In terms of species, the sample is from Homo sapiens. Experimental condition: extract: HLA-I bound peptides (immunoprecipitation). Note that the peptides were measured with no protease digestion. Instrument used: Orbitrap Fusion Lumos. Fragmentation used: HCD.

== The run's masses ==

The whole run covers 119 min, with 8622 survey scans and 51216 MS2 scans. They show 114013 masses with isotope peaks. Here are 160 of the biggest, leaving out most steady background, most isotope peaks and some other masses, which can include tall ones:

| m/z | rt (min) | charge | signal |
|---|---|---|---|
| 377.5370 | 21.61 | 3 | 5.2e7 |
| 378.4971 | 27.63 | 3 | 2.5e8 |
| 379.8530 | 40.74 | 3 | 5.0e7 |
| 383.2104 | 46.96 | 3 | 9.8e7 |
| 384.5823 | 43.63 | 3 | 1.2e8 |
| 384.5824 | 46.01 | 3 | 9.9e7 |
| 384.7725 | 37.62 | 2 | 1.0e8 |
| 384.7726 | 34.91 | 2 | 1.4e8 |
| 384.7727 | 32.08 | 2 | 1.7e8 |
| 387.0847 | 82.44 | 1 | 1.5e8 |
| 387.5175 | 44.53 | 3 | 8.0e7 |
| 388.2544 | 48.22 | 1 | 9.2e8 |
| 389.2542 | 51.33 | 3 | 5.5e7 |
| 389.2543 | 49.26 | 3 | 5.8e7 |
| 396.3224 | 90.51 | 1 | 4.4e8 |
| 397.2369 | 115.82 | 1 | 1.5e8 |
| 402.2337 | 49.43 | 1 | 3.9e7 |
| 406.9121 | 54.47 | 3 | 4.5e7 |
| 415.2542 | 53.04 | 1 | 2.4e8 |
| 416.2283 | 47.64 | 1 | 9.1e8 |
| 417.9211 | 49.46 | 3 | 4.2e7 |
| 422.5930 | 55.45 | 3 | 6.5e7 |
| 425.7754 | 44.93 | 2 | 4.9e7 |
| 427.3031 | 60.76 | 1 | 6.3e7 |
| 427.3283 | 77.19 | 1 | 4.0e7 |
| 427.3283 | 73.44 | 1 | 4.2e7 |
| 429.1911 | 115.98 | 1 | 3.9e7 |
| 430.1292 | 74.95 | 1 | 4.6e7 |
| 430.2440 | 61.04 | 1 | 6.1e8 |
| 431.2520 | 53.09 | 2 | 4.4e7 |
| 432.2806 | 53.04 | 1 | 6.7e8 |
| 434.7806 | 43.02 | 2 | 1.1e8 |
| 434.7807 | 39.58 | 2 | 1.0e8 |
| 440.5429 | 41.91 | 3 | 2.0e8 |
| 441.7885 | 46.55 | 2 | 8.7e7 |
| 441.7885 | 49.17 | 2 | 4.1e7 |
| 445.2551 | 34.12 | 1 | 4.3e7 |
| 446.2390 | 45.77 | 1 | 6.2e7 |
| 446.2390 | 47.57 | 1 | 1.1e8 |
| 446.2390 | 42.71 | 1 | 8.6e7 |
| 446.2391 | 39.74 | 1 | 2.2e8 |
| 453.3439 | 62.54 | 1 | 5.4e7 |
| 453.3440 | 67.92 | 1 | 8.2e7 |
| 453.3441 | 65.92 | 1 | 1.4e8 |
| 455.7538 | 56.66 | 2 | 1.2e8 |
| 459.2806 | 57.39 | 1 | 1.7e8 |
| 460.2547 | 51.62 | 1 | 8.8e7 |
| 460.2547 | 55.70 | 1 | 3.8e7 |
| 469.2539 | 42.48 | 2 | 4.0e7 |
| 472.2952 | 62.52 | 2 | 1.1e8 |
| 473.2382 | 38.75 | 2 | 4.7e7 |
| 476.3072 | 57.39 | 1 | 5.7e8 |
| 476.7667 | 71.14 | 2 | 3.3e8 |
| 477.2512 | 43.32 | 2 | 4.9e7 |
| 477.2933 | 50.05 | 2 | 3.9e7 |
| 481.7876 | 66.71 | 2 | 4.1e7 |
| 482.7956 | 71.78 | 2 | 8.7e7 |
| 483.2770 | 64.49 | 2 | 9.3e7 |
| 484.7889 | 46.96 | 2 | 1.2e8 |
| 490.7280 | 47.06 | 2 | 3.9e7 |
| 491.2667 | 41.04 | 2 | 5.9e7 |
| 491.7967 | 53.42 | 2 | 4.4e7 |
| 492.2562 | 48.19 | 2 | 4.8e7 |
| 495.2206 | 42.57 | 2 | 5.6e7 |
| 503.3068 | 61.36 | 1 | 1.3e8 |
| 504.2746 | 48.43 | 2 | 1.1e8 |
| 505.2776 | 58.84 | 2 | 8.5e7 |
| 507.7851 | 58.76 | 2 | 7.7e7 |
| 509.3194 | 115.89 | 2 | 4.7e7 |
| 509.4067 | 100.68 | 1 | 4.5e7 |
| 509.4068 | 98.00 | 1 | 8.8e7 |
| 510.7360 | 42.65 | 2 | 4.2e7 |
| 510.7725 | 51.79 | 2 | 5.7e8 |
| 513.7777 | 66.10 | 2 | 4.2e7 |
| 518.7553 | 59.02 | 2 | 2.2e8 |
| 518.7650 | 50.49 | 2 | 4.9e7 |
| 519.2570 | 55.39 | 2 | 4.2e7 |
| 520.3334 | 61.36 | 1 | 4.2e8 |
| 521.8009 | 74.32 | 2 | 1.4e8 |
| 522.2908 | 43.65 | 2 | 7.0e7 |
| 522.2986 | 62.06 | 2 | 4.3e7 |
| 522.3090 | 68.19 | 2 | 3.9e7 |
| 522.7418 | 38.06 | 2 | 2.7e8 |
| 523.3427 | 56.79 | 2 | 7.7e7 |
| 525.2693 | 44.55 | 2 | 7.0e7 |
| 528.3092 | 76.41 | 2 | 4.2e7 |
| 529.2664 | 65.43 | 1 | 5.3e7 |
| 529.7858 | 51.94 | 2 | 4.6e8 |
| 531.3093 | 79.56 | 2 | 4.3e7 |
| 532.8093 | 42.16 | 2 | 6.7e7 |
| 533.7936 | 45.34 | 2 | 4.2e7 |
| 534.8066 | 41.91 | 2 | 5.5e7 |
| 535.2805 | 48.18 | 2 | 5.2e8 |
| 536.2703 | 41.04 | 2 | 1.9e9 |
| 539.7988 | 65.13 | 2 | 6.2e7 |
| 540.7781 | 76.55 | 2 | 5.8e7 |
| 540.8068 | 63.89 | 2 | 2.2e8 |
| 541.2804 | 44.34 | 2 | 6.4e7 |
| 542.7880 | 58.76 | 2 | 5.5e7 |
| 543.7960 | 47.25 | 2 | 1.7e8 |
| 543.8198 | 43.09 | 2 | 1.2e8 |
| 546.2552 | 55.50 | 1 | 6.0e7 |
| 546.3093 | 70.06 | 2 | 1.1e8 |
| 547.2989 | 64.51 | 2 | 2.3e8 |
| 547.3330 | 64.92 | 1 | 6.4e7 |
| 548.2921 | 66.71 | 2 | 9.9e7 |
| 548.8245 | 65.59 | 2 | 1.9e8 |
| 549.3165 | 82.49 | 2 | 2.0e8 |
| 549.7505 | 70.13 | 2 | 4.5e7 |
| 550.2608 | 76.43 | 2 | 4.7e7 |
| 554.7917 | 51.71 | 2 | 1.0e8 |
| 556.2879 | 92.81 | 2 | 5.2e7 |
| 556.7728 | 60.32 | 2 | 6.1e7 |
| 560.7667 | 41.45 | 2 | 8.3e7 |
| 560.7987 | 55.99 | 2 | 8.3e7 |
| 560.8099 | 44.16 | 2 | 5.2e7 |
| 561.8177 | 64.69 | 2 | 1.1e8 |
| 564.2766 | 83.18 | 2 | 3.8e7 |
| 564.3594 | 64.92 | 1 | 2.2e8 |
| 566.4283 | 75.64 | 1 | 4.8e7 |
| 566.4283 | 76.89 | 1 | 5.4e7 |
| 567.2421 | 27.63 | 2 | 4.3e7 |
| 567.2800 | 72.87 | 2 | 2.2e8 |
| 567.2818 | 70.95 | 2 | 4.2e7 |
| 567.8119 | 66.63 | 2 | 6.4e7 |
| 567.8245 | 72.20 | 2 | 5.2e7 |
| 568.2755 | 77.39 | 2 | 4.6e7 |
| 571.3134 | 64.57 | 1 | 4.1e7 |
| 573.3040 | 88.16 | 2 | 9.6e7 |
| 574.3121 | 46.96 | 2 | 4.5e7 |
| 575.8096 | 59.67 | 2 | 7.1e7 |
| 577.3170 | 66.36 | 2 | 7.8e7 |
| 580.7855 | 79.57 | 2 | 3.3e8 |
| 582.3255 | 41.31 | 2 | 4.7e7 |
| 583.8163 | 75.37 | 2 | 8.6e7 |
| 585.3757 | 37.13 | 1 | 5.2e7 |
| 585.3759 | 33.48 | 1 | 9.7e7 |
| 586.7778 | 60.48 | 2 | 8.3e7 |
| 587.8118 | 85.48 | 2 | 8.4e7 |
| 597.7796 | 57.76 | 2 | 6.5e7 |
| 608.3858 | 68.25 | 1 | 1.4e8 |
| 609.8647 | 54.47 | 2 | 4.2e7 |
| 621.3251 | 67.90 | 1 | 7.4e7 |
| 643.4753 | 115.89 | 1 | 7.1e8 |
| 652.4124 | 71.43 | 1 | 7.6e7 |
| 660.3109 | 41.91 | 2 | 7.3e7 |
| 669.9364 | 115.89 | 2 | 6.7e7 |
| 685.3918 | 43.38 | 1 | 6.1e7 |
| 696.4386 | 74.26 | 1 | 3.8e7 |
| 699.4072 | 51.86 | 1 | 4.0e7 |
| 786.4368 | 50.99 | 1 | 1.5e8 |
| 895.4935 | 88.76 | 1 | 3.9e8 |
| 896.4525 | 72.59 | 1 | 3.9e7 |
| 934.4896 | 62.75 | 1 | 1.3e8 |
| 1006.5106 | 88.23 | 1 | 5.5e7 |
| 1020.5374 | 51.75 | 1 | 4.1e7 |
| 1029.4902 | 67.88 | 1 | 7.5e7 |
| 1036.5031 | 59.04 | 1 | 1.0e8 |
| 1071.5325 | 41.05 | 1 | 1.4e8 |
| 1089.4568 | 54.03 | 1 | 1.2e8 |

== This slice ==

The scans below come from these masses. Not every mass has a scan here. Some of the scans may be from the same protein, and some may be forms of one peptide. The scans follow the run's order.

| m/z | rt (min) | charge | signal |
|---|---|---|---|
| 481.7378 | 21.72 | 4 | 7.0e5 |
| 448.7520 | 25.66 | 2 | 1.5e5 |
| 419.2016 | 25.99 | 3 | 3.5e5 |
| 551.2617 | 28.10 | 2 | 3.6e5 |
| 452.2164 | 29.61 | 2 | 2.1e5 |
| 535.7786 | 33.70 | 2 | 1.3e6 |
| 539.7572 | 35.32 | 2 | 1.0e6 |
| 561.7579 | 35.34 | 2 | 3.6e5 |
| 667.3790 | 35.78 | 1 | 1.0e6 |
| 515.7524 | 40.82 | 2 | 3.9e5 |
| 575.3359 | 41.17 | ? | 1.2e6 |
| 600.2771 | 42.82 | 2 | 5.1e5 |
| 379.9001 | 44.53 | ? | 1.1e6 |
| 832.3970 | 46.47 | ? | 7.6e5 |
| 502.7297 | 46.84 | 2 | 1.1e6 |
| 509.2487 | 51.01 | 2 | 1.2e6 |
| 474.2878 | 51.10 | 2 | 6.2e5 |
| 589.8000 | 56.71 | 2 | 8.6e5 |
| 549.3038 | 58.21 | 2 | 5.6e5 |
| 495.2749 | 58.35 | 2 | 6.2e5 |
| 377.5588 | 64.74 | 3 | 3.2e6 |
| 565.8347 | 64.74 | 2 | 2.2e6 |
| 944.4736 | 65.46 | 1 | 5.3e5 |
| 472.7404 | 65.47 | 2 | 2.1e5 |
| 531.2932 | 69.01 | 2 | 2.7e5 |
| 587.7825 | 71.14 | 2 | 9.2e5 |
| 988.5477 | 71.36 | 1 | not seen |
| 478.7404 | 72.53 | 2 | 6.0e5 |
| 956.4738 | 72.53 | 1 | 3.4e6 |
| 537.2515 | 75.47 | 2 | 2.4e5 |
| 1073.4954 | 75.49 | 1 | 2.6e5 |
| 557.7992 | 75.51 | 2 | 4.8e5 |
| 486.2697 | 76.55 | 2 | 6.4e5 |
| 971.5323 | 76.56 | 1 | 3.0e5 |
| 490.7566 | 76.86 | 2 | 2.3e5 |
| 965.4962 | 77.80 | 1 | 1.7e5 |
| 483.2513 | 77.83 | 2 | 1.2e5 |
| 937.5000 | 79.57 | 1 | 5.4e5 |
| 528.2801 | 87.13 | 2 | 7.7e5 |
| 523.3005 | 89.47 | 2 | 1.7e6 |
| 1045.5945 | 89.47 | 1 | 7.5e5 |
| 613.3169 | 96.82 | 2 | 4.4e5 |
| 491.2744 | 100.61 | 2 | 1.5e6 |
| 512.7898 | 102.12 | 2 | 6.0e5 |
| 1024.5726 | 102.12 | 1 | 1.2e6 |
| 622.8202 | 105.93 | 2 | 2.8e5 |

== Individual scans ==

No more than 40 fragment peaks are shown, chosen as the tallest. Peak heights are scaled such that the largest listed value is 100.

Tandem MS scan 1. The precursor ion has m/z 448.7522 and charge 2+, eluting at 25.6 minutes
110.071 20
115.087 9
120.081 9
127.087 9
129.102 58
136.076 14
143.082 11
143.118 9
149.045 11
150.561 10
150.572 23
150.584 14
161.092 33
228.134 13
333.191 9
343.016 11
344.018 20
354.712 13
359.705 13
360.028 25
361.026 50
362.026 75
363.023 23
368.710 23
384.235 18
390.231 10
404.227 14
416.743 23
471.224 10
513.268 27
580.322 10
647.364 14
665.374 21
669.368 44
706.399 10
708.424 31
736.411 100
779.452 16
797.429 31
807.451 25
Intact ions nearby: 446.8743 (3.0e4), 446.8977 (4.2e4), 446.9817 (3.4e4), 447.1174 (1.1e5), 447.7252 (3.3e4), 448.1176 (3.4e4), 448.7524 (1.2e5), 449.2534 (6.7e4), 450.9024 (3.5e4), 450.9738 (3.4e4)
What each peak is: y2 +AA = 161.092, y6 = 513.268, y7 +R = 669.368, y8 +Q = 797.429, b2 +VQ = 228.134, b3 +R = 384.235, b6 +PPS = 665.374, b6^2 = 333.191, b7 +A = 736.411, b7^2 = 368.710, b8 +A = 807.451, b8^2 = 404.227, y2-H2O = 143.082, b6-H2O = 647.364, b7-H2O^2 = 359.705, a8 = 779.452
Proposed peptides:
* VQRPPSAAA [0.99]
From: Cbp/p300-interacting transactivator 4 (CITED4, Q96RK1)

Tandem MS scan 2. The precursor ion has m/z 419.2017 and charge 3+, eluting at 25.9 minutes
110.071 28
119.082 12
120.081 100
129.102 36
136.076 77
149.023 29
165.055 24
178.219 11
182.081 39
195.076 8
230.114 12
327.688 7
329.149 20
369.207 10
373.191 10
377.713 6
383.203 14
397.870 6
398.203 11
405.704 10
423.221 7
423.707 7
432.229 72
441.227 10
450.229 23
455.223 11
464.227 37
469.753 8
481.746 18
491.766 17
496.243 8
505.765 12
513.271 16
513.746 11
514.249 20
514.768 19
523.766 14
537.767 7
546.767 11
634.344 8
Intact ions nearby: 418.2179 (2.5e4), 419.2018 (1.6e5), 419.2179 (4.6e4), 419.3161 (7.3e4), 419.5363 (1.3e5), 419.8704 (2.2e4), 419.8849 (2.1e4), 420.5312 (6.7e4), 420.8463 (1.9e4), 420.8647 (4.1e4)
What each peak is: y1 +Y = 182.081, y2 +F = 329.149, y7^2 = 513.746, b2 +TQ = 230.114, b7^2 = 464.227, b8^2 +F = 537.767, y7-CH4SO^2 = 481.746, b7-H2O^2 = 455.223, precursor-CH4SO^3 = 397.870, Imm-H = 110.071, Imm-F = 120.081, Imm-Y = 136.076
Proposed peptides:
* TQKRM(+15.99)EHFY [0.90]
From: E3 ubiquitin-protein ligase RNF213 (RNF213, Q63HN8)

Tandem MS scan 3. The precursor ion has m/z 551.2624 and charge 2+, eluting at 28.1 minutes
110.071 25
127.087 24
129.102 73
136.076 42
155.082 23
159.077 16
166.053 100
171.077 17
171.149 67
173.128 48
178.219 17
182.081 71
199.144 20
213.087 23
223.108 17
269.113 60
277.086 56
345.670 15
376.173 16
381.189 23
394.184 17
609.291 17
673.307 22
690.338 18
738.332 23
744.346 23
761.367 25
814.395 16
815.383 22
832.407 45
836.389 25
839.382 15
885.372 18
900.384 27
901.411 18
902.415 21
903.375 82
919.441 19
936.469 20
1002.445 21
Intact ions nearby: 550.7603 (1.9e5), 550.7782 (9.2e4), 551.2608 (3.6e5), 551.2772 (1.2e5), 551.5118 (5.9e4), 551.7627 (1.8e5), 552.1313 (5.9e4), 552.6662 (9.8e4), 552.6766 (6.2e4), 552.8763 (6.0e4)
What each peak is: y1 +M(+15.99) = 166.053, y7 = 903.375, y8 +V = 1002.445, b2 +VV = 199.144, b8 = 936.469, y2-H2O = 277.086, y7-CH4SO = 839.382, y7-H2O = 885.372, b8-NH3 = 919.441, a2 = 171.149, Imm-Y = 136.076
Proposed peptides:
* VVKETSYEM(+15.99) [0.90]
From: Mitochondrial carrier homolog 1 (MTCH1, Q9NZJ7)

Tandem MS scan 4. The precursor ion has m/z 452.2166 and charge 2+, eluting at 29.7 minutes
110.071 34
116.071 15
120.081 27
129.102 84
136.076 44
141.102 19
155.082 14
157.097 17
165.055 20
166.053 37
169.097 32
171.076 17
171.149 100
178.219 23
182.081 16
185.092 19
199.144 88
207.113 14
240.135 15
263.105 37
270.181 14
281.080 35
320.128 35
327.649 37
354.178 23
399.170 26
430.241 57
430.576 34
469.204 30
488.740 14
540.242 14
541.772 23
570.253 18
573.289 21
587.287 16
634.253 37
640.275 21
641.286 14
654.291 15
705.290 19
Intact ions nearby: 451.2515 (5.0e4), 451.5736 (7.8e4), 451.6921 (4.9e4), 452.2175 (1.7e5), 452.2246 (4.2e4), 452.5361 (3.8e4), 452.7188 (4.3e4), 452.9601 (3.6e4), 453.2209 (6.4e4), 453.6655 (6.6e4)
What each peak is: y1 +M(+15.99) = 166.053, y2 +D = 281.080, y6 = 634.253, y7 +A = 705.290, b2 +VV = 199.144, b3 +A = 270.181, y6-CH4SO = 570.253, y7-CH4SO = 641.286, a2 = 171.149, APA internal = 240.135, PAGQ internal = 354.178, PAGQD internal = 469.204
Proposed peptides:
* VVAPAGQDM(+15.99) [0.99]
From: Mediator of RNA polymerase II transcription subunit 18 (MED18, Q9BUE0)

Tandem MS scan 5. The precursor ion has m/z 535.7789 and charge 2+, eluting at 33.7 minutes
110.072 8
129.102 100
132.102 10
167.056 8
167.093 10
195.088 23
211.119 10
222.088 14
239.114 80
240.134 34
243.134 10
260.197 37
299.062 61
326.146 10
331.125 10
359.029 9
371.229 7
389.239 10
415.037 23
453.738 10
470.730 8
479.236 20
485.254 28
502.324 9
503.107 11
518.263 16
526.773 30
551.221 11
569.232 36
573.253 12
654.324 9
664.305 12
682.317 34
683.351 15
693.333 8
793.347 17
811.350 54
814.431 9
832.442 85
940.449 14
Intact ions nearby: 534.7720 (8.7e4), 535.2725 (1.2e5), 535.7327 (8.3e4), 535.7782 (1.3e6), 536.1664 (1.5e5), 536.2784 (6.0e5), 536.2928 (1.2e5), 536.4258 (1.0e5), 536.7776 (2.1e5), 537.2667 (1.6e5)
What each peak is: y1 +L = 132.102, y2 +K = 260.197, y3 +E = 389.239, y4 +I = 502.324, y7 +SQD = 832.442, y8^2 +H = 485.254, b2 +TH = 239.114, b3 +S = 326.146, b5 +QD = 569.232, b6 +I = 682.317, y3-H2O = 371.229, y7-H2O = 814.431, b5-H2O = 551.221, b6-H2O = 664.305, b7-H2O = 793.347, a2 = 211.119, a6 = 654.324, precursor-H2O^2 = 526.773, IE internal = 243.134, SQD internal = 331.125, Imm-H = 110.072
Proposed peptides:
* THSQDIEKL [0.99]
From: Tyrosine-protein kinase Fes/Fps (FES, P07332)

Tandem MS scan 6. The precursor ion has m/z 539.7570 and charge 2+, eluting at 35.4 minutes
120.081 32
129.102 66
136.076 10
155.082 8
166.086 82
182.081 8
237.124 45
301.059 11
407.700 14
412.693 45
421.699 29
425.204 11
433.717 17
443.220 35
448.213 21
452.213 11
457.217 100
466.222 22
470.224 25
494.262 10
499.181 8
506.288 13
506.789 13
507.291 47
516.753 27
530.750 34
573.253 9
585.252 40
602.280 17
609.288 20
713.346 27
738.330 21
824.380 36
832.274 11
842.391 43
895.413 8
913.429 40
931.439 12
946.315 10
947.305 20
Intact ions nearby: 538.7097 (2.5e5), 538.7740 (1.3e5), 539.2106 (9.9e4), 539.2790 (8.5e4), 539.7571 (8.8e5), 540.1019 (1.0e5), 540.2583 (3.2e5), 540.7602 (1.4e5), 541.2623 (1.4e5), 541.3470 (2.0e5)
What each peak is: y1 +F = 166.086, y2 +A = 237.124, y4 +KE = 494.262, y5 +D = 609.288, y6 +E = 738.330, y7^2 +K = 433.717, b4 = 470.224, b5 +D = 585.252, b6 +K = 713.346, b7 +E = 842.391, b7^2 = 421.699, b8 +A = 913.429, b8^2 = 457.217, y7-NH3^2 = 425.204, b4-H2O = 452.213, b7-H2O = 824.380, b7-H2O^2 = 412.693, b8-H2O = 895.413, b8-H2O^2 = 448.213, precursor-H2O^2 = 530.750, Imm-F = 120.081
Proposed peptides:
* (-17.03)-QTKEDKEAF [0.99]
From: Inositol 1,4,5-trisphosphate-gated calcium channel ITPR2 (ITPR2, Q14571)

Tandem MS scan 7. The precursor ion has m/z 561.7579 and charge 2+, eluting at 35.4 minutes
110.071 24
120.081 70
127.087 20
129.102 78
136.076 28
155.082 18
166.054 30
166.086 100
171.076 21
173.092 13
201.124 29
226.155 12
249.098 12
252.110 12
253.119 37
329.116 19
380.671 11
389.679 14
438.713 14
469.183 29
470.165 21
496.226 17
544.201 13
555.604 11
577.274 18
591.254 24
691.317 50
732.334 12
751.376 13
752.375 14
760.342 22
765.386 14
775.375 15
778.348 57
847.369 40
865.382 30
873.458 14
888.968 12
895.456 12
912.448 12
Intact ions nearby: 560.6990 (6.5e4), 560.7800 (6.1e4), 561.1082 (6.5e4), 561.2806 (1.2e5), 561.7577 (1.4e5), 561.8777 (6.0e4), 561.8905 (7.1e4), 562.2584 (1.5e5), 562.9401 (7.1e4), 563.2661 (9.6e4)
What each peak is: none made
Proposed peptides: no peptide assigned

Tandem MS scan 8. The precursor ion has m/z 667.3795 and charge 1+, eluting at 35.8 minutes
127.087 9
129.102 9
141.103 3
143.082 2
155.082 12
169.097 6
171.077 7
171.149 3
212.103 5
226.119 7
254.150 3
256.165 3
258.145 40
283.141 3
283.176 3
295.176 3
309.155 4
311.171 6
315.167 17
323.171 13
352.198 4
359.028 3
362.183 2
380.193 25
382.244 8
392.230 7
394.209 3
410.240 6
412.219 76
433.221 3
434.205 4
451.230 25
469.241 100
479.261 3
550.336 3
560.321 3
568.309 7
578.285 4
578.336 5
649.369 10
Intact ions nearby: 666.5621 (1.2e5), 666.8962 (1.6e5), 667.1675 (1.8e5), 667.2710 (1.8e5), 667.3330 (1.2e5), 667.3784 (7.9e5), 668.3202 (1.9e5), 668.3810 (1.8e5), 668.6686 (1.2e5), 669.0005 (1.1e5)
What each peak is: y3 +PAA = 258.145, y4 +G = 315.167, y5 +P = 412.219, y6 +G = 469.241, y7 +V = 568.309, b3 +VVG = 256.165, b5 +PG = 410.240, y2-H2O = 143.082, b5-H2O = 392.230, b7-H2O = 560.321, a2 = 171.149, a5 = 382.244, precursor-H2O = 649.369, GP-CO internal = 127.087, PA-CO internal = 141.103, GP internal = 155.082, PA internal = 169.097, GPG internal = 212.103, GPA internal = 226.119, VGP internal = 254.150, GPGP internal = 309.155, VGPG internal = 311.171, PGPA internal = 323.171
Proposed peptides:
* VVGPGPAA [0.99]
From: Oxysterol-binding protein 1 (OSBP, P22059)

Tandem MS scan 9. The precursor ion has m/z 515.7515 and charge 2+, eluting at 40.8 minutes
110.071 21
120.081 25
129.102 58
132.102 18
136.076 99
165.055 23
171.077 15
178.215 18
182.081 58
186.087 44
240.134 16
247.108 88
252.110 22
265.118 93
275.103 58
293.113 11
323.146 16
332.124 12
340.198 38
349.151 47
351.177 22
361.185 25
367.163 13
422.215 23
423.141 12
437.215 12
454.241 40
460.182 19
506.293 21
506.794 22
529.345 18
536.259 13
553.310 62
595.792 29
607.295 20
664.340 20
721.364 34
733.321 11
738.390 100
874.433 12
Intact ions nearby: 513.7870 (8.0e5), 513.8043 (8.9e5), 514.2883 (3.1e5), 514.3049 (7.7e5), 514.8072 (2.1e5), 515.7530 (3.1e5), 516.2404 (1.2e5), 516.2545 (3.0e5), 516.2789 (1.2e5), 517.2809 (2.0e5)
What each peak is: y1 +L = 132.102, y3 +HA = 340.198, y4 +N = 454.241, y5 +V = 553.310, y7 +GQ = 738.390, b2 +EY = 293.113, y4-NH3 = 437.215, y6-NH3 = 664.340, y7-NH3 = 721.364, y7-NH3^2 = 361.185, b2-H2O = 275.103, b3-H2O = 332.124, b4-H2O = 460.182, a2 = 265.118, GQ internal = 186.087, NH internal = 252.110, NHA internal = 323.146, YGQ internal = 349.151, VNH internal = 351.177, VNHA internal = 422.215, Imm-H = 110.071, Imm-Y = 136.076
Proposed peptides:
* EYGQVNHAL [0.99]
From: Gamma-tubulin complex component 2 (TUBGCP2, Q9BSJ2)

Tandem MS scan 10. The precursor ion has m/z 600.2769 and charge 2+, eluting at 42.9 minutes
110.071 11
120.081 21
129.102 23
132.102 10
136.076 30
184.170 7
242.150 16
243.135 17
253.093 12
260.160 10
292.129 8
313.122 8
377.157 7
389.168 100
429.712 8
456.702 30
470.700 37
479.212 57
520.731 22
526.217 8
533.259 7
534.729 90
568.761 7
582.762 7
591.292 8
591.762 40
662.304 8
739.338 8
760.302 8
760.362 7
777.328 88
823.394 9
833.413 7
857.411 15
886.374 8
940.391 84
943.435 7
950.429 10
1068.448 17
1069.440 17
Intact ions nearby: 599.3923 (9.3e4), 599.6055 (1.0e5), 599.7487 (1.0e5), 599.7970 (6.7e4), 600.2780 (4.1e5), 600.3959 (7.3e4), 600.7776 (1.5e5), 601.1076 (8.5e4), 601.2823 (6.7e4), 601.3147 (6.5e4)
What each peak is: y1 +L = 132.102, y2 +Q = 260.160, y6 = 823.394, b3 +(-17.03)-QQH = 377.157, b4 +R = 533.259, b5 +E = 662.304, b6 +D = 777.328, b6^2 = 389.168, b7 +Y = 940.391, b7^2 = 470.700, b8 +Q = 1068.448, b8^2 = 534.729, y2-H2O = 242.150, y2-NH3 = 243.135, y7-NH3 = 943.435, b6-NH3 = 760.302, b8-NH3^2 = 526.217, precursor-NH3^2 = 591.762, YQ internal = 292.129, Imm-H = 110.071, Imm-Y = 136.076
Proposed peptides:
* (-17.03)-QQHREDYQL [0.99]
From: E3 ubiquitin-protein ligase RNF213 (RNF213, Q63HN8)

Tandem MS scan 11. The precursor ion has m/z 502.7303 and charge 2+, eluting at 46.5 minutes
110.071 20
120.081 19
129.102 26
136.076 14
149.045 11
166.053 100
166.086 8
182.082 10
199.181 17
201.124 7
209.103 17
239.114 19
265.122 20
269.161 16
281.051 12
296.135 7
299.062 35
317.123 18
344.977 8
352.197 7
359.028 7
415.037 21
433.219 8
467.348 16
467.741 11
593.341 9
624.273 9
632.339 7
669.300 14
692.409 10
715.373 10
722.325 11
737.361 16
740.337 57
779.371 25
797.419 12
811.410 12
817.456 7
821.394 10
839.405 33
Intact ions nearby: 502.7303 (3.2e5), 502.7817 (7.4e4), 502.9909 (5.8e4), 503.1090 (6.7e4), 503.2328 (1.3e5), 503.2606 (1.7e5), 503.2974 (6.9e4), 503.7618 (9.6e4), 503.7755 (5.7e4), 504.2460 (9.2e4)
What each peak is: y1 +M(+15.99) = 166.053, y2 +V = 265.122, b2 +TH = 239.114, b3 +G = 296.135, b6 +PFE = 669.300, b7 +A = 740.337, b8 +V = 839.405, y2-CH4SO = 201.124, b7-H2O = 722.325, b8-H2O = 821.394, a8 = 811.410, Imm-H = 110.071, Imm-F = 120.081
Proposed peptides:
* THGPFEAVM(+15.99) [0.99]
From: E3 ubiquitin-protein ligase RNF213 (RNF213, Q63HN8)

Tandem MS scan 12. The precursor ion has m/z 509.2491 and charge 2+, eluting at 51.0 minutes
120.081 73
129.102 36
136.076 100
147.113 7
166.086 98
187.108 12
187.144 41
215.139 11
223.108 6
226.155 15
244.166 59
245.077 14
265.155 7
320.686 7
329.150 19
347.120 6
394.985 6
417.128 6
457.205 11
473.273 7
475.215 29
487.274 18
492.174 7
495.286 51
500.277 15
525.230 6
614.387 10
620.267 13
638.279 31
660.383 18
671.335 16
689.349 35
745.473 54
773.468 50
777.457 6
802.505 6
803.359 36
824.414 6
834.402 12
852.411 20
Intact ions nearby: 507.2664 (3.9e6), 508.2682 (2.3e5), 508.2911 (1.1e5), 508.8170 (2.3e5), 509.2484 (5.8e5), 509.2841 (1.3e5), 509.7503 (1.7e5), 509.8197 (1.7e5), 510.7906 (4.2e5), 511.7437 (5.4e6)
What each peak is: y1 +F = 166.086, y2 +Y = 329.150, y7 = 803.359, b2 +TL = 215.139, b7 = 689.349, b8 +Y = 852.411, b7-H2O = 671.335, b8-H2O = 834.402, a2 = 187.144, a8 = 824.414, DSGS internal = 347.120, Imm-F = 120.081, Imm-Y = 136.076
Proposed peptides:
* TLKDSGSYF [0.90]
From: Low affinity immunoglobulin gamma Fc region receptor III-B (FCGR3B, O75015) (or a close relative)

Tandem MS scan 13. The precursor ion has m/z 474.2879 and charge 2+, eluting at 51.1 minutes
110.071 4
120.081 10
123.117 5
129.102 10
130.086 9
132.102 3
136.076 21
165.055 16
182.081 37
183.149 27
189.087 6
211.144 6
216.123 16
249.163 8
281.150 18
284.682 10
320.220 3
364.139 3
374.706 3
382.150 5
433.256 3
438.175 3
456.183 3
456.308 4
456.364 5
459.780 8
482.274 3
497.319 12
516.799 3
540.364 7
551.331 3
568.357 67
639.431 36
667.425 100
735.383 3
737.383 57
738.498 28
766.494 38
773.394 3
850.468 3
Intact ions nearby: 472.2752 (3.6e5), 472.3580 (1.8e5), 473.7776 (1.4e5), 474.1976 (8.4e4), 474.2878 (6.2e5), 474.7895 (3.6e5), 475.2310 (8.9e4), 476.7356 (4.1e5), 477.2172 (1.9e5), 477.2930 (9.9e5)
What each peak is: y1 +Y = 182.081, y2 +V = 281.150, b4 = 497.319, b4^2 = 249.163, b5 +A = 568.357, b5^2 = 284.682, b6 +V = 667.425, b7 +V = 766.494, b5-NH3 = 551.331, a5 = 540.364, a6 = 639.431, a7 = 738.498, Imm-Y = 136.076
Proposed peptides:
* RIVQAVVY [0.75]
From: Long-chain-fatty-acid--CoA ligase 5 (ACSL5, Q9ULC5), if the peptide is right

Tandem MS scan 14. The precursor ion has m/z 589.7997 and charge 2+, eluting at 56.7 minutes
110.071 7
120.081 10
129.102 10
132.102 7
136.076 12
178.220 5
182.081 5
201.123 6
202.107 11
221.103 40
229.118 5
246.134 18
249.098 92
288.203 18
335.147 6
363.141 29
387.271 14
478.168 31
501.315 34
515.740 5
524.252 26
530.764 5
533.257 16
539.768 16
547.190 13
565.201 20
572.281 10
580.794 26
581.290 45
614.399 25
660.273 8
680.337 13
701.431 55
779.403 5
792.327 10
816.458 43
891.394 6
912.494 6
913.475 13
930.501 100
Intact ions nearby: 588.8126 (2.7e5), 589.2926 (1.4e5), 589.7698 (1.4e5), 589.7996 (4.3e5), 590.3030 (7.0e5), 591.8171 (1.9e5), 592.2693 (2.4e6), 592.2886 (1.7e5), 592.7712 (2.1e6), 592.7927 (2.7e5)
What each peak is: y1 +L = 132.102, y2 +R = 288.203, y3 +V = 387.271, y4 +N = 501.315, y5 +L = 614.399, y6 +S = 701.431, y7 +D = 816.458, y8 +N = 930.501, b2 +(-17.03)-QH = 249.098, b3 +N = 363.141, b4 +D = 478.168, b5 +S = 565.201, b7 +LN = 792.327, b8 +V = 891.394, b9^2 +R = 524.252, y8-H2O = 912.494, y8-NH3 = 913.475, b5-H2O = 547.190, b6-H2O = 660.273, b9-NH3^2 = 515.740, a2 = 221.103, a3 = 335.147, precursor-H2O^2 = 580.794, precursor-NH3^2 = 581.290, SL internal = 201.123, Imm-H = 110.071
Proposed peptides:
* (-17.03)-QHNDSLNVRL [0.99]
From: Phosphatidylinositol 3-kinase regulatory subunit gamma (PIK3R3, Q92569)

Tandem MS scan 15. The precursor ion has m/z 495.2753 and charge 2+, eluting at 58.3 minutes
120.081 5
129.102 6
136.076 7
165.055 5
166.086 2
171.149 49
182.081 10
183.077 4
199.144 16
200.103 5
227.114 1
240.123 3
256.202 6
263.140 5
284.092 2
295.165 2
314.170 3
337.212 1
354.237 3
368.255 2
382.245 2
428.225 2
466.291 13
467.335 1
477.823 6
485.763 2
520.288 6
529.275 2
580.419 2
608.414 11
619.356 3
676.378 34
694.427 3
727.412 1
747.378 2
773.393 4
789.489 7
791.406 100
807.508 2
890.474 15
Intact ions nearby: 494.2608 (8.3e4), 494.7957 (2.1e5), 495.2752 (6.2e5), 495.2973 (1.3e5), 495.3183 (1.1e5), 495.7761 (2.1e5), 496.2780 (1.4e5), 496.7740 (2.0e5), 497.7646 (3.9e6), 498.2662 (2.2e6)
What each peak is: y1 +F = 166.086, y2 +P = 263.140, y4 +RT = 520.288, y5 +V = 619.356, y6 +G = 676.378, y7 +D = 791.406, y8 +V = 890.474, b2 +VV = 199.144, b3 +D = 314.170, b7 = 727.412, y7-H2O = 773.393, a2 = 171.149, DGVR internal = 428.225, Imm-F = 120.081
Proposed peptides:
* VVDGVRTPF [0.99]
From: Trifunctional enzyme subunit beta, mitochondrial (HADHB, P55084)

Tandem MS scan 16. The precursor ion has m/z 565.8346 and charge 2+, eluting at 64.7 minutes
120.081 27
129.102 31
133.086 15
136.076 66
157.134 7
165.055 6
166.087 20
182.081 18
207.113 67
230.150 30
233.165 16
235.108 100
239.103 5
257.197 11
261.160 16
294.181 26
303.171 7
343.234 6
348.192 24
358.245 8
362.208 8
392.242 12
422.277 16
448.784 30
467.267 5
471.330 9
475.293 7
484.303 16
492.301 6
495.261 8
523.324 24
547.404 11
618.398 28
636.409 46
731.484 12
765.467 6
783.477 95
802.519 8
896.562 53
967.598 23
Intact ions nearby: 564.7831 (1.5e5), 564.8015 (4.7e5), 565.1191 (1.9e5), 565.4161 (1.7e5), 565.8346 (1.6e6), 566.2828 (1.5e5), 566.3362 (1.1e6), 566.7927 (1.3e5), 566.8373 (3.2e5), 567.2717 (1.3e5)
What each peak is: y1 +F = 166.087, y2 +K = 294.181, y3 +K = 422.277, y4 +T = 523.324, y5 +L = 636.409, y6 +F = 783.477, y6^2 = 392.242, y7 +I = 896.562, y7^2 = 448.784, y8 +A = 967.598, y8^2 = 484.303, b2 +YA = 235.108, b3 +I = 348.192, b4 +F = 495.261, y5-H2O = 618.398, y6-H2O = 765.467, y8-H2O^2 = 475.293, a2 = 207.113, a4 = 467.267, TK internal = 230.150, IF-CO internal = 233.165, KK internal = 257.197, IF internal = 261.160, LTK internal = 343.234, TKK internal = 358.245, FLT internal = 362.208, LTKK internal = 471.330, Imm-F = 120.081, Imm-Y = 136.076
Proposed peptides:
* YAIFLTKKF [0.99]
From: Protein AMBP (AMBP, P02760)

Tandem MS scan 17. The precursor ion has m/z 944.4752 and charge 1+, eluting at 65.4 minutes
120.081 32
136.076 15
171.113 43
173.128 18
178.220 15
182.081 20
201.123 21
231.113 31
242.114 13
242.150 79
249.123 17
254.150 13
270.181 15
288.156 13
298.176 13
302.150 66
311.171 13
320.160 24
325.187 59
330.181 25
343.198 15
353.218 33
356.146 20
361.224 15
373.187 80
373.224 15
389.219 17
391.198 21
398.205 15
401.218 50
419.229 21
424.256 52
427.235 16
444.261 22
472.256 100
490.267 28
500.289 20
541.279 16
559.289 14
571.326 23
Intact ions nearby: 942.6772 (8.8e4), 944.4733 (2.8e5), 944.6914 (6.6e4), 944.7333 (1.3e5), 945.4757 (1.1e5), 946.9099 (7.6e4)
What each peak is: y1 +Y = 182.081, y3 +SS = 356.146, b2 +VA = 171.113, b3 +A = 242.150, b4 +F = 389.219, b5 +T = 490.267, b5-H2O = 472.256, b6-H2O = 571.326, a4 = 361.224, TVS internal = 288.156, AFT-H2O internal = 302.150, AFT internal = 320.160, AAFT internal = 391.198, AFTV internal = 419.229, Imm-F = 120.081, Imm-Y = 136.076
Proposed peptides:
* VAAFTVSSY [0.99]
From: Oxysterol-binding protein 1 (OSBP, P22059)

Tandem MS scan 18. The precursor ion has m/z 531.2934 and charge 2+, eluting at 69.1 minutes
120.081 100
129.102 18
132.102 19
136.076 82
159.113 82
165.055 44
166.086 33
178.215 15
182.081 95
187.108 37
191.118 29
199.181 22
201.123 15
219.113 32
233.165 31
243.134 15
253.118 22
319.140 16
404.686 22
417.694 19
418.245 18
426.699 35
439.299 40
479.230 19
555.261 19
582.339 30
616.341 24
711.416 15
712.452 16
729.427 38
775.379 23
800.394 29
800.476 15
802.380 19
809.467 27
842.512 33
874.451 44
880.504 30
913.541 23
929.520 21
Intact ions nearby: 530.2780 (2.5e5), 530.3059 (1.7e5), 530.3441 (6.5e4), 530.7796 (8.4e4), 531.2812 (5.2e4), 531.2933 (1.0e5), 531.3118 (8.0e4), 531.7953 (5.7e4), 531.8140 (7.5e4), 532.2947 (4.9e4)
What each peak is: y1 +Y = 182.081, y2 +A = 253.118, b5 = 582.339, b7 +IN = 809.467, b8 +A = 880.504, a2 = 199.181, Imm-F = 120.081, Imm-Y = 136.076
Proposed peptides:
* LLAHFINAY [0.90]
From: Mitochondrial carrier homolog 1 (MTCH1, Q9NZJ7)

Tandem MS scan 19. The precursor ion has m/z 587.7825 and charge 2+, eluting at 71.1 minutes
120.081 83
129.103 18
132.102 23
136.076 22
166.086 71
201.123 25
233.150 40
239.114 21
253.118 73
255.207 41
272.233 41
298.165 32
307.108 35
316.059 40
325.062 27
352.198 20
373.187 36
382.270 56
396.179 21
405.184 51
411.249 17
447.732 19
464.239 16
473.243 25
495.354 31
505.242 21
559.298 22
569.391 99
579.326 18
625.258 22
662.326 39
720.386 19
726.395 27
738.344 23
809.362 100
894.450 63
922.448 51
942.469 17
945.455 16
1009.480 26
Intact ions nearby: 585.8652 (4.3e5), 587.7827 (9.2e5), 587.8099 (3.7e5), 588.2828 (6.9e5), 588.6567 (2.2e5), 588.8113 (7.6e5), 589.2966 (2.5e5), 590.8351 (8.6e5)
What each peak is: y1 +F = 166.086, y2 +S = 253.118, y7 = 945.455, b5 = 662.326, b6 +M(+15.99) = 809.362, b6^2 = 405.184, b7 +L = 922.448, b8 +S = 1009.480, b8^2 = 505.242, b6-H2O^2 = 396.179, a7 = 894.450, Imm-F = 120.081
Proposed peptides:
* TQREFM(+15.99)LSF [0.99]
From: SWI/SNF-related matrix-associated actin-dependent regulator of chromatin subfamily D member 1 (SMARCD1, Q96GM5)

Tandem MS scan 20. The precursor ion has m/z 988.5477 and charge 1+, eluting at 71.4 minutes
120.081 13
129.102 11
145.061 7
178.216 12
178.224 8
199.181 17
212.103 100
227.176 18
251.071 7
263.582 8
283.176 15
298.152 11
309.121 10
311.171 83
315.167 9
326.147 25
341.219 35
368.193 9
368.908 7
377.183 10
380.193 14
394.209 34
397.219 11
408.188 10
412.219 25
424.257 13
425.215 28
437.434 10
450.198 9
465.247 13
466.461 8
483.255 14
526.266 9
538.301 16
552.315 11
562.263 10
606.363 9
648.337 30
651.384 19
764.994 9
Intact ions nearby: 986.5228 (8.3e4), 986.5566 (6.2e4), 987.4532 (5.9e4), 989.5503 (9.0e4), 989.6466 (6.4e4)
What each peak is: y6 = 648.337, b2 +II = 227.176, b3 +N = 341.219, b5 +PN = 552.315, b6 +V = 651.384, a2 = 199.181, Imm-F = 120.081
Proposed peptides:
* IINPNVTAF [0.98]
From: Adenylosuccinate synthetase isozyme 2 (ADSS2, P30520)

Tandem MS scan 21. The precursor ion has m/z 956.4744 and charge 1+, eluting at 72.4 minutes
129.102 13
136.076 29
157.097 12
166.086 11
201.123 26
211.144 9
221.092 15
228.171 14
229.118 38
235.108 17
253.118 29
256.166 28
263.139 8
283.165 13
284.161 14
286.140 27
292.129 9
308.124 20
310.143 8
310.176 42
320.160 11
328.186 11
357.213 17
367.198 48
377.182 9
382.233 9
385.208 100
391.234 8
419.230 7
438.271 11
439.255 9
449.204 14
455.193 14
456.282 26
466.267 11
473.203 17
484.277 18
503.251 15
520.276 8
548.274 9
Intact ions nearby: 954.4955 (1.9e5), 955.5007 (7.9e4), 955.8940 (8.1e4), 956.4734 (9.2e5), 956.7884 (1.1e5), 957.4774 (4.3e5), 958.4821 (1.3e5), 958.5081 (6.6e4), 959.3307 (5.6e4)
What each peak is: y1 +F = 166.086, y2 +S = 253.118, y3 +G = 310.143, y4 +Y = 473.203, b2 +EV = 229.118, b3 +V = 328.186, b4 +G = 385.208, b5 +V = 484.277, y2-H2O = 235.108, y3-H2O = 292.129, y4-H2O = 455.193, b4-H2O = 367.198, b5-H2O = 466.267, a2 = 201.123, a4 = 357.213, a5 = 456.282, VG-CO internal = 129.102, VG internal = 157.097, YG internal = 221.092, VVG internal = 256.166, VY internal = 263.139, YGS internal = 308.124, GVY internal = 320.160, GVYG internal = 377.182, VGVY internal = 419.230, Imm-Y = 136.076
Proposed peptides:
* EVVGVYGSF [0.99]
From: Diacylglycerol kinase epsilon (DGKE, P52429)

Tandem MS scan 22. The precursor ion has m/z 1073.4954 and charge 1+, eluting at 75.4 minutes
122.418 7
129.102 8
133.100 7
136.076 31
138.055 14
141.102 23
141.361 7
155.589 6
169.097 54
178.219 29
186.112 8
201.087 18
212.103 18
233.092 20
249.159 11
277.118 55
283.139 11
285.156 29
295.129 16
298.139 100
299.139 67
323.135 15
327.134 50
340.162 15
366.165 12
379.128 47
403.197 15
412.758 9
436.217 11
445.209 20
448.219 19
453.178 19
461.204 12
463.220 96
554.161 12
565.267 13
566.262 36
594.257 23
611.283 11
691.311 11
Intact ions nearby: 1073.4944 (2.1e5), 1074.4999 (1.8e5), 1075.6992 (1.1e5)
What each peak is: y2 +EF = 295.129, y3 +A = 366.165, y4 +P = 463.220, b2 +YY = 327.134, b5 +LGN = 611.283, y2-H2O = 277.118, y4-H2O = 445.209, b5-NH3 = 594.257, b6-NH3 = 691.311, a2 = 299.139, NPA internal = 283.139, LGN internal = 285.156, PAE internal = 298.139, GNPA internal = 340.162, YLGN internal = 448.219, Imm-Y = 136.076
Proposed peptides:
* YYLGNPAEF [0.99]
From: Reticulocalbin-1 (RCN1, Q15293)

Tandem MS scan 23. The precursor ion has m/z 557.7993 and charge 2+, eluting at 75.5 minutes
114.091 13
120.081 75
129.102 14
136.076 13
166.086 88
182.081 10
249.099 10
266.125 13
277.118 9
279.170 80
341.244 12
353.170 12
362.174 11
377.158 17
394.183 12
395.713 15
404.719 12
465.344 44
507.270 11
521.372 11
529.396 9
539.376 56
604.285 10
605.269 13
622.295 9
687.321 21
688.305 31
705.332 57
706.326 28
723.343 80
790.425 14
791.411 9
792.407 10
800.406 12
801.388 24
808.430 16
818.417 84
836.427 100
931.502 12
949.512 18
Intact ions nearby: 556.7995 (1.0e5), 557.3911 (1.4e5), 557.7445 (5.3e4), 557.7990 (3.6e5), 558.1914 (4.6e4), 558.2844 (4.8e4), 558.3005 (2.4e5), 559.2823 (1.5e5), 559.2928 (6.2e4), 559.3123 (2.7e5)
What each peak is: y1 +F = 166.086, y2 +L = 279.170, b2 +QH = 266.125, b3 +Q = 394.183, b4 +L = 507.270, b5 +D = 622.295, b6 +T = 723.343, b6^2 = 362.174, b7 +I = 836.427, b8 +L = 949.512, b2-NH3 = 249.099, b3-NH3 = 377.158, b5-H2O = 604.285, b5-NH3 = 605.269, b6-H2O = 705.332, b6-H2O^2 = 353.170, b7-H2O = 818.417, b8-H2O = 931.502, a7 = 808.430, Imm-F = 120.081
Proposed peptides:
* QHQLDTILF [0.99]
From: E3 ubiquitin-protein ligase RNF213 (RNF213, Q63HN8)

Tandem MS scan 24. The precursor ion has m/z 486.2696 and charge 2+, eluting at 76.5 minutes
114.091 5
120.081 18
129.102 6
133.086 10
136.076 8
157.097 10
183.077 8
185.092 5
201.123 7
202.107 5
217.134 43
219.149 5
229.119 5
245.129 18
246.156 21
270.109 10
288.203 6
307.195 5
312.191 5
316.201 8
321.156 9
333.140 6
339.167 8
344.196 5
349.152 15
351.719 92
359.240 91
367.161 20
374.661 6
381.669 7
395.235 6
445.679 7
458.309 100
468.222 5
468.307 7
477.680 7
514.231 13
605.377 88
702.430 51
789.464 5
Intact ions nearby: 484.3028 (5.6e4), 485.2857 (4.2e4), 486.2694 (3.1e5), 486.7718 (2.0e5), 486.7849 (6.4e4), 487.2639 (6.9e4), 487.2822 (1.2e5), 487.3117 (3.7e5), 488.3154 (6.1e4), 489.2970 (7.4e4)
What each peak is: y2 +RA = 246.156, y3 +L = 359.240, y4 +V = 458.309, y5 +F = 605.377, y6 +P = 702.430, y6^2 = 351.719, y7 +S = 789.464, y7^2 = 395.235, b2 +(-17.03)-QA = 183.077, b3 +S = 270.109, b4 +P = 367.161, b5 +F = 514.231, b4-H2O = 349.152, a4 = 339.167, SP-CO internal = 157.097, SP internal = 185.092, PF-CO internal = 217.134, PF internal = 245.129, PFV internal = 344.196, Imm-F = 120.081
Proposed peptides:
* (-17.03)-QASPFVLRA [0.99]
From: Mediator of RNA polymerase II transcription subunit 18 (MED18, Q9BUE0)

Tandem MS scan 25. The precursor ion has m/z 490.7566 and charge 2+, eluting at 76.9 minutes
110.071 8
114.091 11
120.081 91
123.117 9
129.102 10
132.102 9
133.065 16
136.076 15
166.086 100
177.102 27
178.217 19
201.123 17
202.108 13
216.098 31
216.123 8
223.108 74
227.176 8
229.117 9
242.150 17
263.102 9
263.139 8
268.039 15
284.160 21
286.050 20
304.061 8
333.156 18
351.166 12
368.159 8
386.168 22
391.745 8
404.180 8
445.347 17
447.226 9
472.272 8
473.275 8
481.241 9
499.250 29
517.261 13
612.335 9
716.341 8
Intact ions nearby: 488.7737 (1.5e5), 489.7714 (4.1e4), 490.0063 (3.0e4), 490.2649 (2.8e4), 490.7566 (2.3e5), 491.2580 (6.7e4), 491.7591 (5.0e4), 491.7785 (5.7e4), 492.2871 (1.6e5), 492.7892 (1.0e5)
What each peak is: y1 +F = 166.086, y2 +G = 223.108, y3 +Q = 351.166, b2 +SQ = 216.098, b4 +TS = 404.180, b5 +I = 517.261, y3-H2O = 333.156, y4-NH3 = 447.226, b4-H2O = 386.168, b5-H2O = 499.250, b6-H2O = 612.335, SI internal = 201.123, IL internal = 227.176, LQ internal = 242.150, Imm-F = 120.081
Proposed peptides:
* SQTSILQGF [0.98]
From: E3 ubiquitin-protein ligase RNF213 (RNF213, Q63HN8)

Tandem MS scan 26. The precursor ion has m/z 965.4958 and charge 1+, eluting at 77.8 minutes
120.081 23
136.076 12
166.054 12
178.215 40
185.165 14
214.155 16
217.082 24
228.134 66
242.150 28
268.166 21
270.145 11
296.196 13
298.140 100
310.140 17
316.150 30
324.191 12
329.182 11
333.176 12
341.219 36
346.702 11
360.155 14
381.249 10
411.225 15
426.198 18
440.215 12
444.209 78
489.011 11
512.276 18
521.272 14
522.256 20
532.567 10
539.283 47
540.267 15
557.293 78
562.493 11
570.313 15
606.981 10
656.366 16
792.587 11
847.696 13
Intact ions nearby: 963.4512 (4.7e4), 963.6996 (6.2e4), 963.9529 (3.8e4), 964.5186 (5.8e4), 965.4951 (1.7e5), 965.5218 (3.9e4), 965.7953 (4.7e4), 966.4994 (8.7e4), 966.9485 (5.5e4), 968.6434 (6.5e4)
What each peak is: y3 +SGF = 310.140, b2 +DT = 217.082, b3 +V = 316.150, b4 +Q = 444.209, b5 +L = 557.293, b6 +V = 656.366, b4-H2O = 426.198, b5-H2O = 539.283, b5-NH3 = 540.267, TVQ internal = 329.182, VQL internal = 341.219, Imm-F = 120.081
Proposed peptides:
* DTVQLVSGF [0.99]
From: Gamma-tubulin complex component 2 (TUBGCP2, Q9BSJ2)

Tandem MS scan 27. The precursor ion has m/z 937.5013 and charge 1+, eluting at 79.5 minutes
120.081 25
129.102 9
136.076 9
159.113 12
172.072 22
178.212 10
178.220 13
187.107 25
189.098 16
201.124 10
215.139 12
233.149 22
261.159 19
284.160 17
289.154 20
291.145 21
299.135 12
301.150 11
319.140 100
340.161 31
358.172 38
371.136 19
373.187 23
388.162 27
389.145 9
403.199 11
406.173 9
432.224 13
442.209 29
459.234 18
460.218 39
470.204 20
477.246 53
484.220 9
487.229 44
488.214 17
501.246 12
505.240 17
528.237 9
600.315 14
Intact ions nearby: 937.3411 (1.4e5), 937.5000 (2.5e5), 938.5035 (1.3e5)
What each peak is: y2 +TL = 233.149, b2 +SV = 187.107, b3 +N = 301.150, b4 +G = 358.172, b5 +F = 505.240, y2-H2O = 215.139, b4-H2O = 340.161, b5-H2O = 487.229, b5-NH3 = 488.214, b6-H2O = 600.315, a2 = 159.113, a5 = 477.246, NGF internal = 319.140, NGFI internal = 432.224, Imm-F = 120.081
Proposed peptides:
* SVNGFISTL [0.99]
From: Inositol 1,4,5-trisphosphate-gated calcium channel ITPR2 (ITPR2, Q14571) (or a close relative)

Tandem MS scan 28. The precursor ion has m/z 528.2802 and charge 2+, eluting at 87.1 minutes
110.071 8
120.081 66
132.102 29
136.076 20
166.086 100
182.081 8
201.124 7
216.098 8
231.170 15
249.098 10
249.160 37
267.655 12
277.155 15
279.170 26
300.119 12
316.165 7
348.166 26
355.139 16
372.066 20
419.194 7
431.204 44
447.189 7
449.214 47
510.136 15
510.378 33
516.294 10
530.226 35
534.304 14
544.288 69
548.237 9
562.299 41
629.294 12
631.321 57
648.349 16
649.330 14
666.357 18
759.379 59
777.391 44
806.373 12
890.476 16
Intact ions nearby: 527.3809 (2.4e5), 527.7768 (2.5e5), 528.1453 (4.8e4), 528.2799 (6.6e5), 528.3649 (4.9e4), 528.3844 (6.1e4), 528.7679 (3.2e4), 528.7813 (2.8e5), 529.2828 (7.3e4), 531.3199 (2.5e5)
What each peak is: y1 +F = 166.086, y2 +L = 279.170, b2 +(-17.03)-QH = 249.098, b3 +V = 348.166, b4 +T = 449.214, b5 +I = 562.299, b6 +S = 649.330, b7 +Q = 777.391, b8 +L = 890.476, b4-H2O = 431.204, b5-H2O = 544.288, b6-H2O = 631.321, b6-H2O^2 = 316.165, b7-H2O = 759.379, a5 = 534.304, VT internal = 201.124, SQ internal = 216.098, Imm-H = 110.071, Imm-F = 120.081
Proposed peptides:
* (-17.03)-QHVTISQLF [0.99]
From: E3 ubiquitin-protein ligase RNF213 (RNF213, Q63HN8)

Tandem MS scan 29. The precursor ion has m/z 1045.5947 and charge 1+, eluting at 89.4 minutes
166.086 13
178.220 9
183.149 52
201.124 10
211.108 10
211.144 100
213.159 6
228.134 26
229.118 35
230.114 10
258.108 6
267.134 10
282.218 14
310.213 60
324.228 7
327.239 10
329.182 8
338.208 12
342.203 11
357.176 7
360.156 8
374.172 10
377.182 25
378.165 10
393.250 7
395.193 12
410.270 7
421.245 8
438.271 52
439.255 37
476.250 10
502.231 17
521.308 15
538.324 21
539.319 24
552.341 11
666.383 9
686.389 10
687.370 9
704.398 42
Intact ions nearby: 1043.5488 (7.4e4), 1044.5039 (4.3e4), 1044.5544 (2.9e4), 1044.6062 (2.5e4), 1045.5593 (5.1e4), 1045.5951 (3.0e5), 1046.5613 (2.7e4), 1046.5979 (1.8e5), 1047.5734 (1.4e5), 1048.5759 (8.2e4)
What each peak is: y1 +F = 166.086, y2 +T = 267.134, y3 +Q = 395.193, y6 +PLV = 704.398, b2 +EV = 229.118, b3 +I = 342.203, b4 +P = 439.255, b5 +L = 552.341, y3-H2O = 377.182, y4-H2O = 476.250, y6-H2O = 686.389, y6-NH3 = 687.370, b4-H2O = 421.245, a2 = 201.124, VIP internal = 310.213, IPL internal = 324.228, VQT internal = 329.182, PLVQ internal = 438.271, PLVQT internal = 539.319
Proposed peptides:
* EVIPLVQTF [0.99]
From: Hexosaminidase D (HEXD, Q8WVB3)

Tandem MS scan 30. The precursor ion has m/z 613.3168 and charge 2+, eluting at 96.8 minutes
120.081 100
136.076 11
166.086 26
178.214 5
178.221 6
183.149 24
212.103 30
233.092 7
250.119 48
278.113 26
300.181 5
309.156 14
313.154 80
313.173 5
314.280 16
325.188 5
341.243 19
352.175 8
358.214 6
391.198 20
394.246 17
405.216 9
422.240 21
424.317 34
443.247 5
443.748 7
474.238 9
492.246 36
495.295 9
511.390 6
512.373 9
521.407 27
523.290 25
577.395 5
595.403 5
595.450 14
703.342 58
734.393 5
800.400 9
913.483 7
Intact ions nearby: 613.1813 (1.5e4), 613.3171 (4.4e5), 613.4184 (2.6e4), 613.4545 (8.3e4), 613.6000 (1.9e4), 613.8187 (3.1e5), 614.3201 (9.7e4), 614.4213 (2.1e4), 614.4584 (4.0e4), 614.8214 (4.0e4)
What each peak is: y1 +F = 166.086, y2 +F = 313.154, y4 +PI = 523.290, y6 +PN = 734.393, b2 +NY = 278.113, b3 +I = 391.198, b4 +T = 492.246, b6 +PN = 703.342, b7 +P = 800.400, b8 +I = 913.483, b4-H2O = 474.238, a2 = 250.119, PN internal = 212.103, PNP internal = 309.156, NPI internal = 325.188, PIF internal = 358.214, PNPI internal = 422.240, Imm-F = 120.081, Imm-Y = 136.076
Proposed peptides:
* NYITPNPIFF [0.99]
From: Sulfite oxidase, mitochondrial (SUOX, P51687)

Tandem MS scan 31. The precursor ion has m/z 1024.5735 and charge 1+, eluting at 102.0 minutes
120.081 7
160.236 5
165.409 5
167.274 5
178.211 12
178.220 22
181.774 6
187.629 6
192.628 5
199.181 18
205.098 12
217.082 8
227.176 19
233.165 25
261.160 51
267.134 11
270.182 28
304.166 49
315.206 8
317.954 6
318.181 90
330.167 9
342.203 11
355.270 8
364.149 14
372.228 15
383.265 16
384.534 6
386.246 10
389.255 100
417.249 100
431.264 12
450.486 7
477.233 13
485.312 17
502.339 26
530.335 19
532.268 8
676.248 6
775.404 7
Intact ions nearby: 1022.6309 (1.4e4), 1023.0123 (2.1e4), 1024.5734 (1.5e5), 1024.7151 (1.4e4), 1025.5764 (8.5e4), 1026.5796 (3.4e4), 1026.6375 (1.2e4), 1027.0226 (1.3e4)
What each peak is: y2 +TF = 267.134, b2 +IF = 261.160, b3 +G = 318.181, b4 +V = 417.249, b5 +I = 530.335, y3-H2O = 364.149, y4-H2O = 477.233, a2 = 233.165, a4 = 389.255, a5 = 502.339, GVI internal = 270.182, FGV internal = 304.166, IDT internal = 330.167, IID internal = 342.203, GVII internal = 383.265, Imm-F = 120.081
Proposed peptides:
* IFGVIIDTF [0.98]
From: Inositol 1,4,5-trisphosphate-gated calcium channel ITPR2 (ITPR2, Q14571) (or a close relative)

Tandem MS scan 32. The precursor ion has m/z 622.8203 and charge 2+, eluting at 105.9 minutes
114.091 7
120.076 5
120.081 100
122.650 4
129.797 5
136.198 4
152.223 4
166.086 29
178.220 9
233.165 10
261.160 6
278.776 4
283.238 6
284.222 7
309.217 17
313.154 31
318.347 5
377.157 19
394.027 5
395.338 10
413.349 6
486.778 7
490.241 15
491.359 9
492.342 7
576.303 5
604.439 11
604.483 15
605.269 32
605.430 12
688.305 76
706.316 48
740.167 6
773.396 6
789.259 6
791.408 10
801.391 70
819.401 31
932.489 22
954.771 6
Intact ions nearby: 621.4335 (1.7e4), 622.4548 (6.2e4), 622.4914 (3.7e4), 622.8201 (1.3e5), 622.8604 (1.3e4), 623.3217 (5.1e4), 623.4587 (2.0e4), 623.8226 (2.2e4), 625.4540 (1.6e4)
What each peak is: y1 +F = 166.086, y2 +F = 313.154, b3 +(-17.03)-QHQ = 377.157, b4 +L = 490.241, b5 +D = 605.269, b6 +T = 706.316, b7 +I = 819.401, b8 +L = 932.489, b6-H2O = 688.305, b7-H2O = 801.391, a7 = 791.408, LF-CO internal = 233.165, LF internal = 261.160, Imm-F = 120.081
Proposed peptides:
* (-17.03)-QHQLDTILFF [0.99]
From: E3 ubiquitin-protein ligase RNF213 (RNF213, Q63HN8)

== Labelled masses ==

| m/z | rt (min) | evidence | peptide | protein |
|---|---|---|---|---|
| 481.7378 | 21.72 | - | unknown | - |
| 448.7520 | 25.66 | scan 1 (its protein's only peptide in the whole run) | VQRPPSAAA | CITED4 (rests on one peptide) |
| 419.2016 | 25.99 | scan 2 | TQKRM(+15.99)EHFY | RNF213 |
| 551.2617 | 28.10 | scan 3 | VVKETSYEM(+15.99) | MTCH1 |
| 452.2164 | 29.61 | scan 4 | VVAPAGQDM(+15.99) | MED18 |
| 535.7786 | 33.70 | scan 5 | THSQDIEKL | FES |
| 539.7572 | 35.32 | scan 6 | (-17.03)-QTKEDKEAF | ITPR2 |
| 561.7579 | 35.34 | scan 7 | unknown | - |
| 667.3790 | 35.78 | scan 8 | VVGPGPAA | OSBP |
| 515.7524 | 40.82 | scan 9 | EYGQVNHAL | TUBGCP2 |
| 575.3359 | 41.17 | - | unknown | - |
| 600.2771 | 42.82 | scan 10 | (-17.03)-QQHREDYQL | RNF213 |
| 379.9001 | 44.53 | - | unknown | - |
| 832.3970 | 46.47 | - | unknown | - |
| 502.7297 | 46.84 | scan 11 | THGPFEAVM(+15.99) | RNF213 |
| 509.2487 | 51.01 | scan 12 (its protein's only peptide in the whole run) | TLKDSGSYF | FCGR3B (or a close relative) (rests on one peptide) |
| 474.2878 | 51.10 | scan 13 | RIVQAVVY (uncertain) | ACSL5, if the peptide is right |
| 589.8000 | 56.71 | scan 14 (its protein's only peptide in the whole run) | (-17.03)-QHNDSLNVRL | PIK3R3 (rests on one peptide) |
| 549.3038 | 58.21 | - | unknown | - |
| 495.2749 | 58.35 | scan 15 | VVDGVRTPF | HADHB |
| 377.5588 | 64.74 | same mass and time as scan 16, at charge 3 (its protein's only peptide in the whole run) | YAIFLTKKF | AMBP (rests on one peptide) |
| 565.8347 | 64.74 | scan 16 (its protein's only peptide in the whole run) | YAIFLTKKF | AMBP (rests on one peptide) |
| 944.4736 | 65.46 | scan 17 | VAAFTVSSY | OSBP |
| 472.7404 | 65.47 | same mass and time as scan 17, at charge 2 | VAAFTVSSY | OSBP |
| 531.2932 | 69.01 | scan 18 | LLAHFINAY | MTCH1 |
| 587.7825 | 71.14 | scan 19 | TQREFM(+15.99)LSF | SMARCD1 |
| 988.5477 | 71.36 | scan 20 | IINPNVTAF | ADSS2 |
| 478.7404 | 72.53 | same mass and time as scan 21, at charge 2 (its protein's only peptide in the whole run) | EVVGVYGSF | DGKE (rests on one peptide) |
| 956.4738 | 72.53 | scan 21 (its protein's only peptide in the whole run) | EVVGVYGSF | DGKE (rests on one peptide) |
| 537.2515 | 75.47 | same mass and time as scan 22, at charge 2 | YYLGNPAEF | RCN1 |
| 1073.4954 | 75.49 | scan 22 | YYLGNPAEF | RCN1 |
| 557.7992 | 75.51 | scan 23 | QHQLDTILF | RNF213 |
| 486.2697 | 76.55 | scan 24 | (-17.03)-QASPFVLRA | MED18 |
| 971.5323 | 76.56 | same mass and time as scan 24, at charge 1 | (-17.03)-QASPFVLRA | MED18 |
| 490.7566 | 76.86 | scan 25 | SQTSILQGF | RNF213 |
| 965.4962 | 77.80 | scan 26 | DTVQLVSGF | TUBGCP2 |
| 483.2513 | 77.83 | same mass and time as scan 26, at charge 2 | DTVQLVSGF | TUBGCP2 |
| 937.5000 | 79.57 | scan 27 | SVNGFISTL | ITPR2 (or a close relative) |
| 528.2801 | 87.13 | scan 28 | (-17.03)-QHVTISQLF | RNF213 |
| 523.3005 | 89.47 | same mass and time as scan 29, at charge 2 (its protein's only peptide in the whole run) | EVIPLVQTF | HEXD (rests on one peptide) |
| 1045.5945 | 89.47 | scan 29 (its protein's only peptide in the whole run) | EVIPLVQTF | HEXD (rests on one peptide) |
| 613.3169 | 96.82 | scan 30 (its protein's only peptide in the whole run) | NYITPNPIFF | SUOX (rests on one peptide) |
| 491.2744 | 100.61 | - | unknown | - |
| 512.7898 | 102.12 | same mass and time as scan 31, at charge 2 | IFGVIIDTF | ITPR2 (or a close relative) |
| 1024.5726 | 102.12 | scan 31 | IFGVIIDTF | ITPR2 (or a close relative) |
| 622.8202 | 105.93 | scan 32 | (-17.03)-QHQLDTILFF | RNF213 |

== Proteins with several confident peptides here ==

- Scans 2, 10, 11, 23, 25, 28 and 32: 7 peptides of E3 ubiquitin-protein ligase RNF213 (RNF213, Q63HN8). These scans cover residues 1009-1017, 1692-1700, 1918-1926, 2477-2486, 3459-3467 and 3967-3975 of its 5207 residues.
- Scans 3 and 18: 2 peptides of Mitochondrial carrier homolog 1 (MTCH1, Q9NZJ7). These scans cover residues 194-202 and 272-280 of its 389 residues.
- Scans 4 and 24: 2 peptides of Mediator of RNA polymerase II transcription subunit 18 (MED18, Q9BUE0). These scans cover residues 64-72 and 173-181 of its 208 residues.
- Scans 6, 27 and 31: 3 peptides of Inositol 1,4,5-trisphosphate-gated calcium channel ITPR2 (ITPR2, Q14571). These scans cover residues 22-30, 421-429 and 2536-2544 of its 2701 residues. 2 of the peptides could also come from a close relative.
- Scans 8 and 17: 2 peptides of Oxysterol-binding protein 1 (OSBP, P22059). These scans cover residues 9-16 and 476-484 of its 807 residues.
- Scans 9 and 26: 2 peptides of Gamma-tubulin complex component 2 (TUBGCP2, Q9BSJ2). These scans cover residues 284-292 and 810-818 of its 902 residues.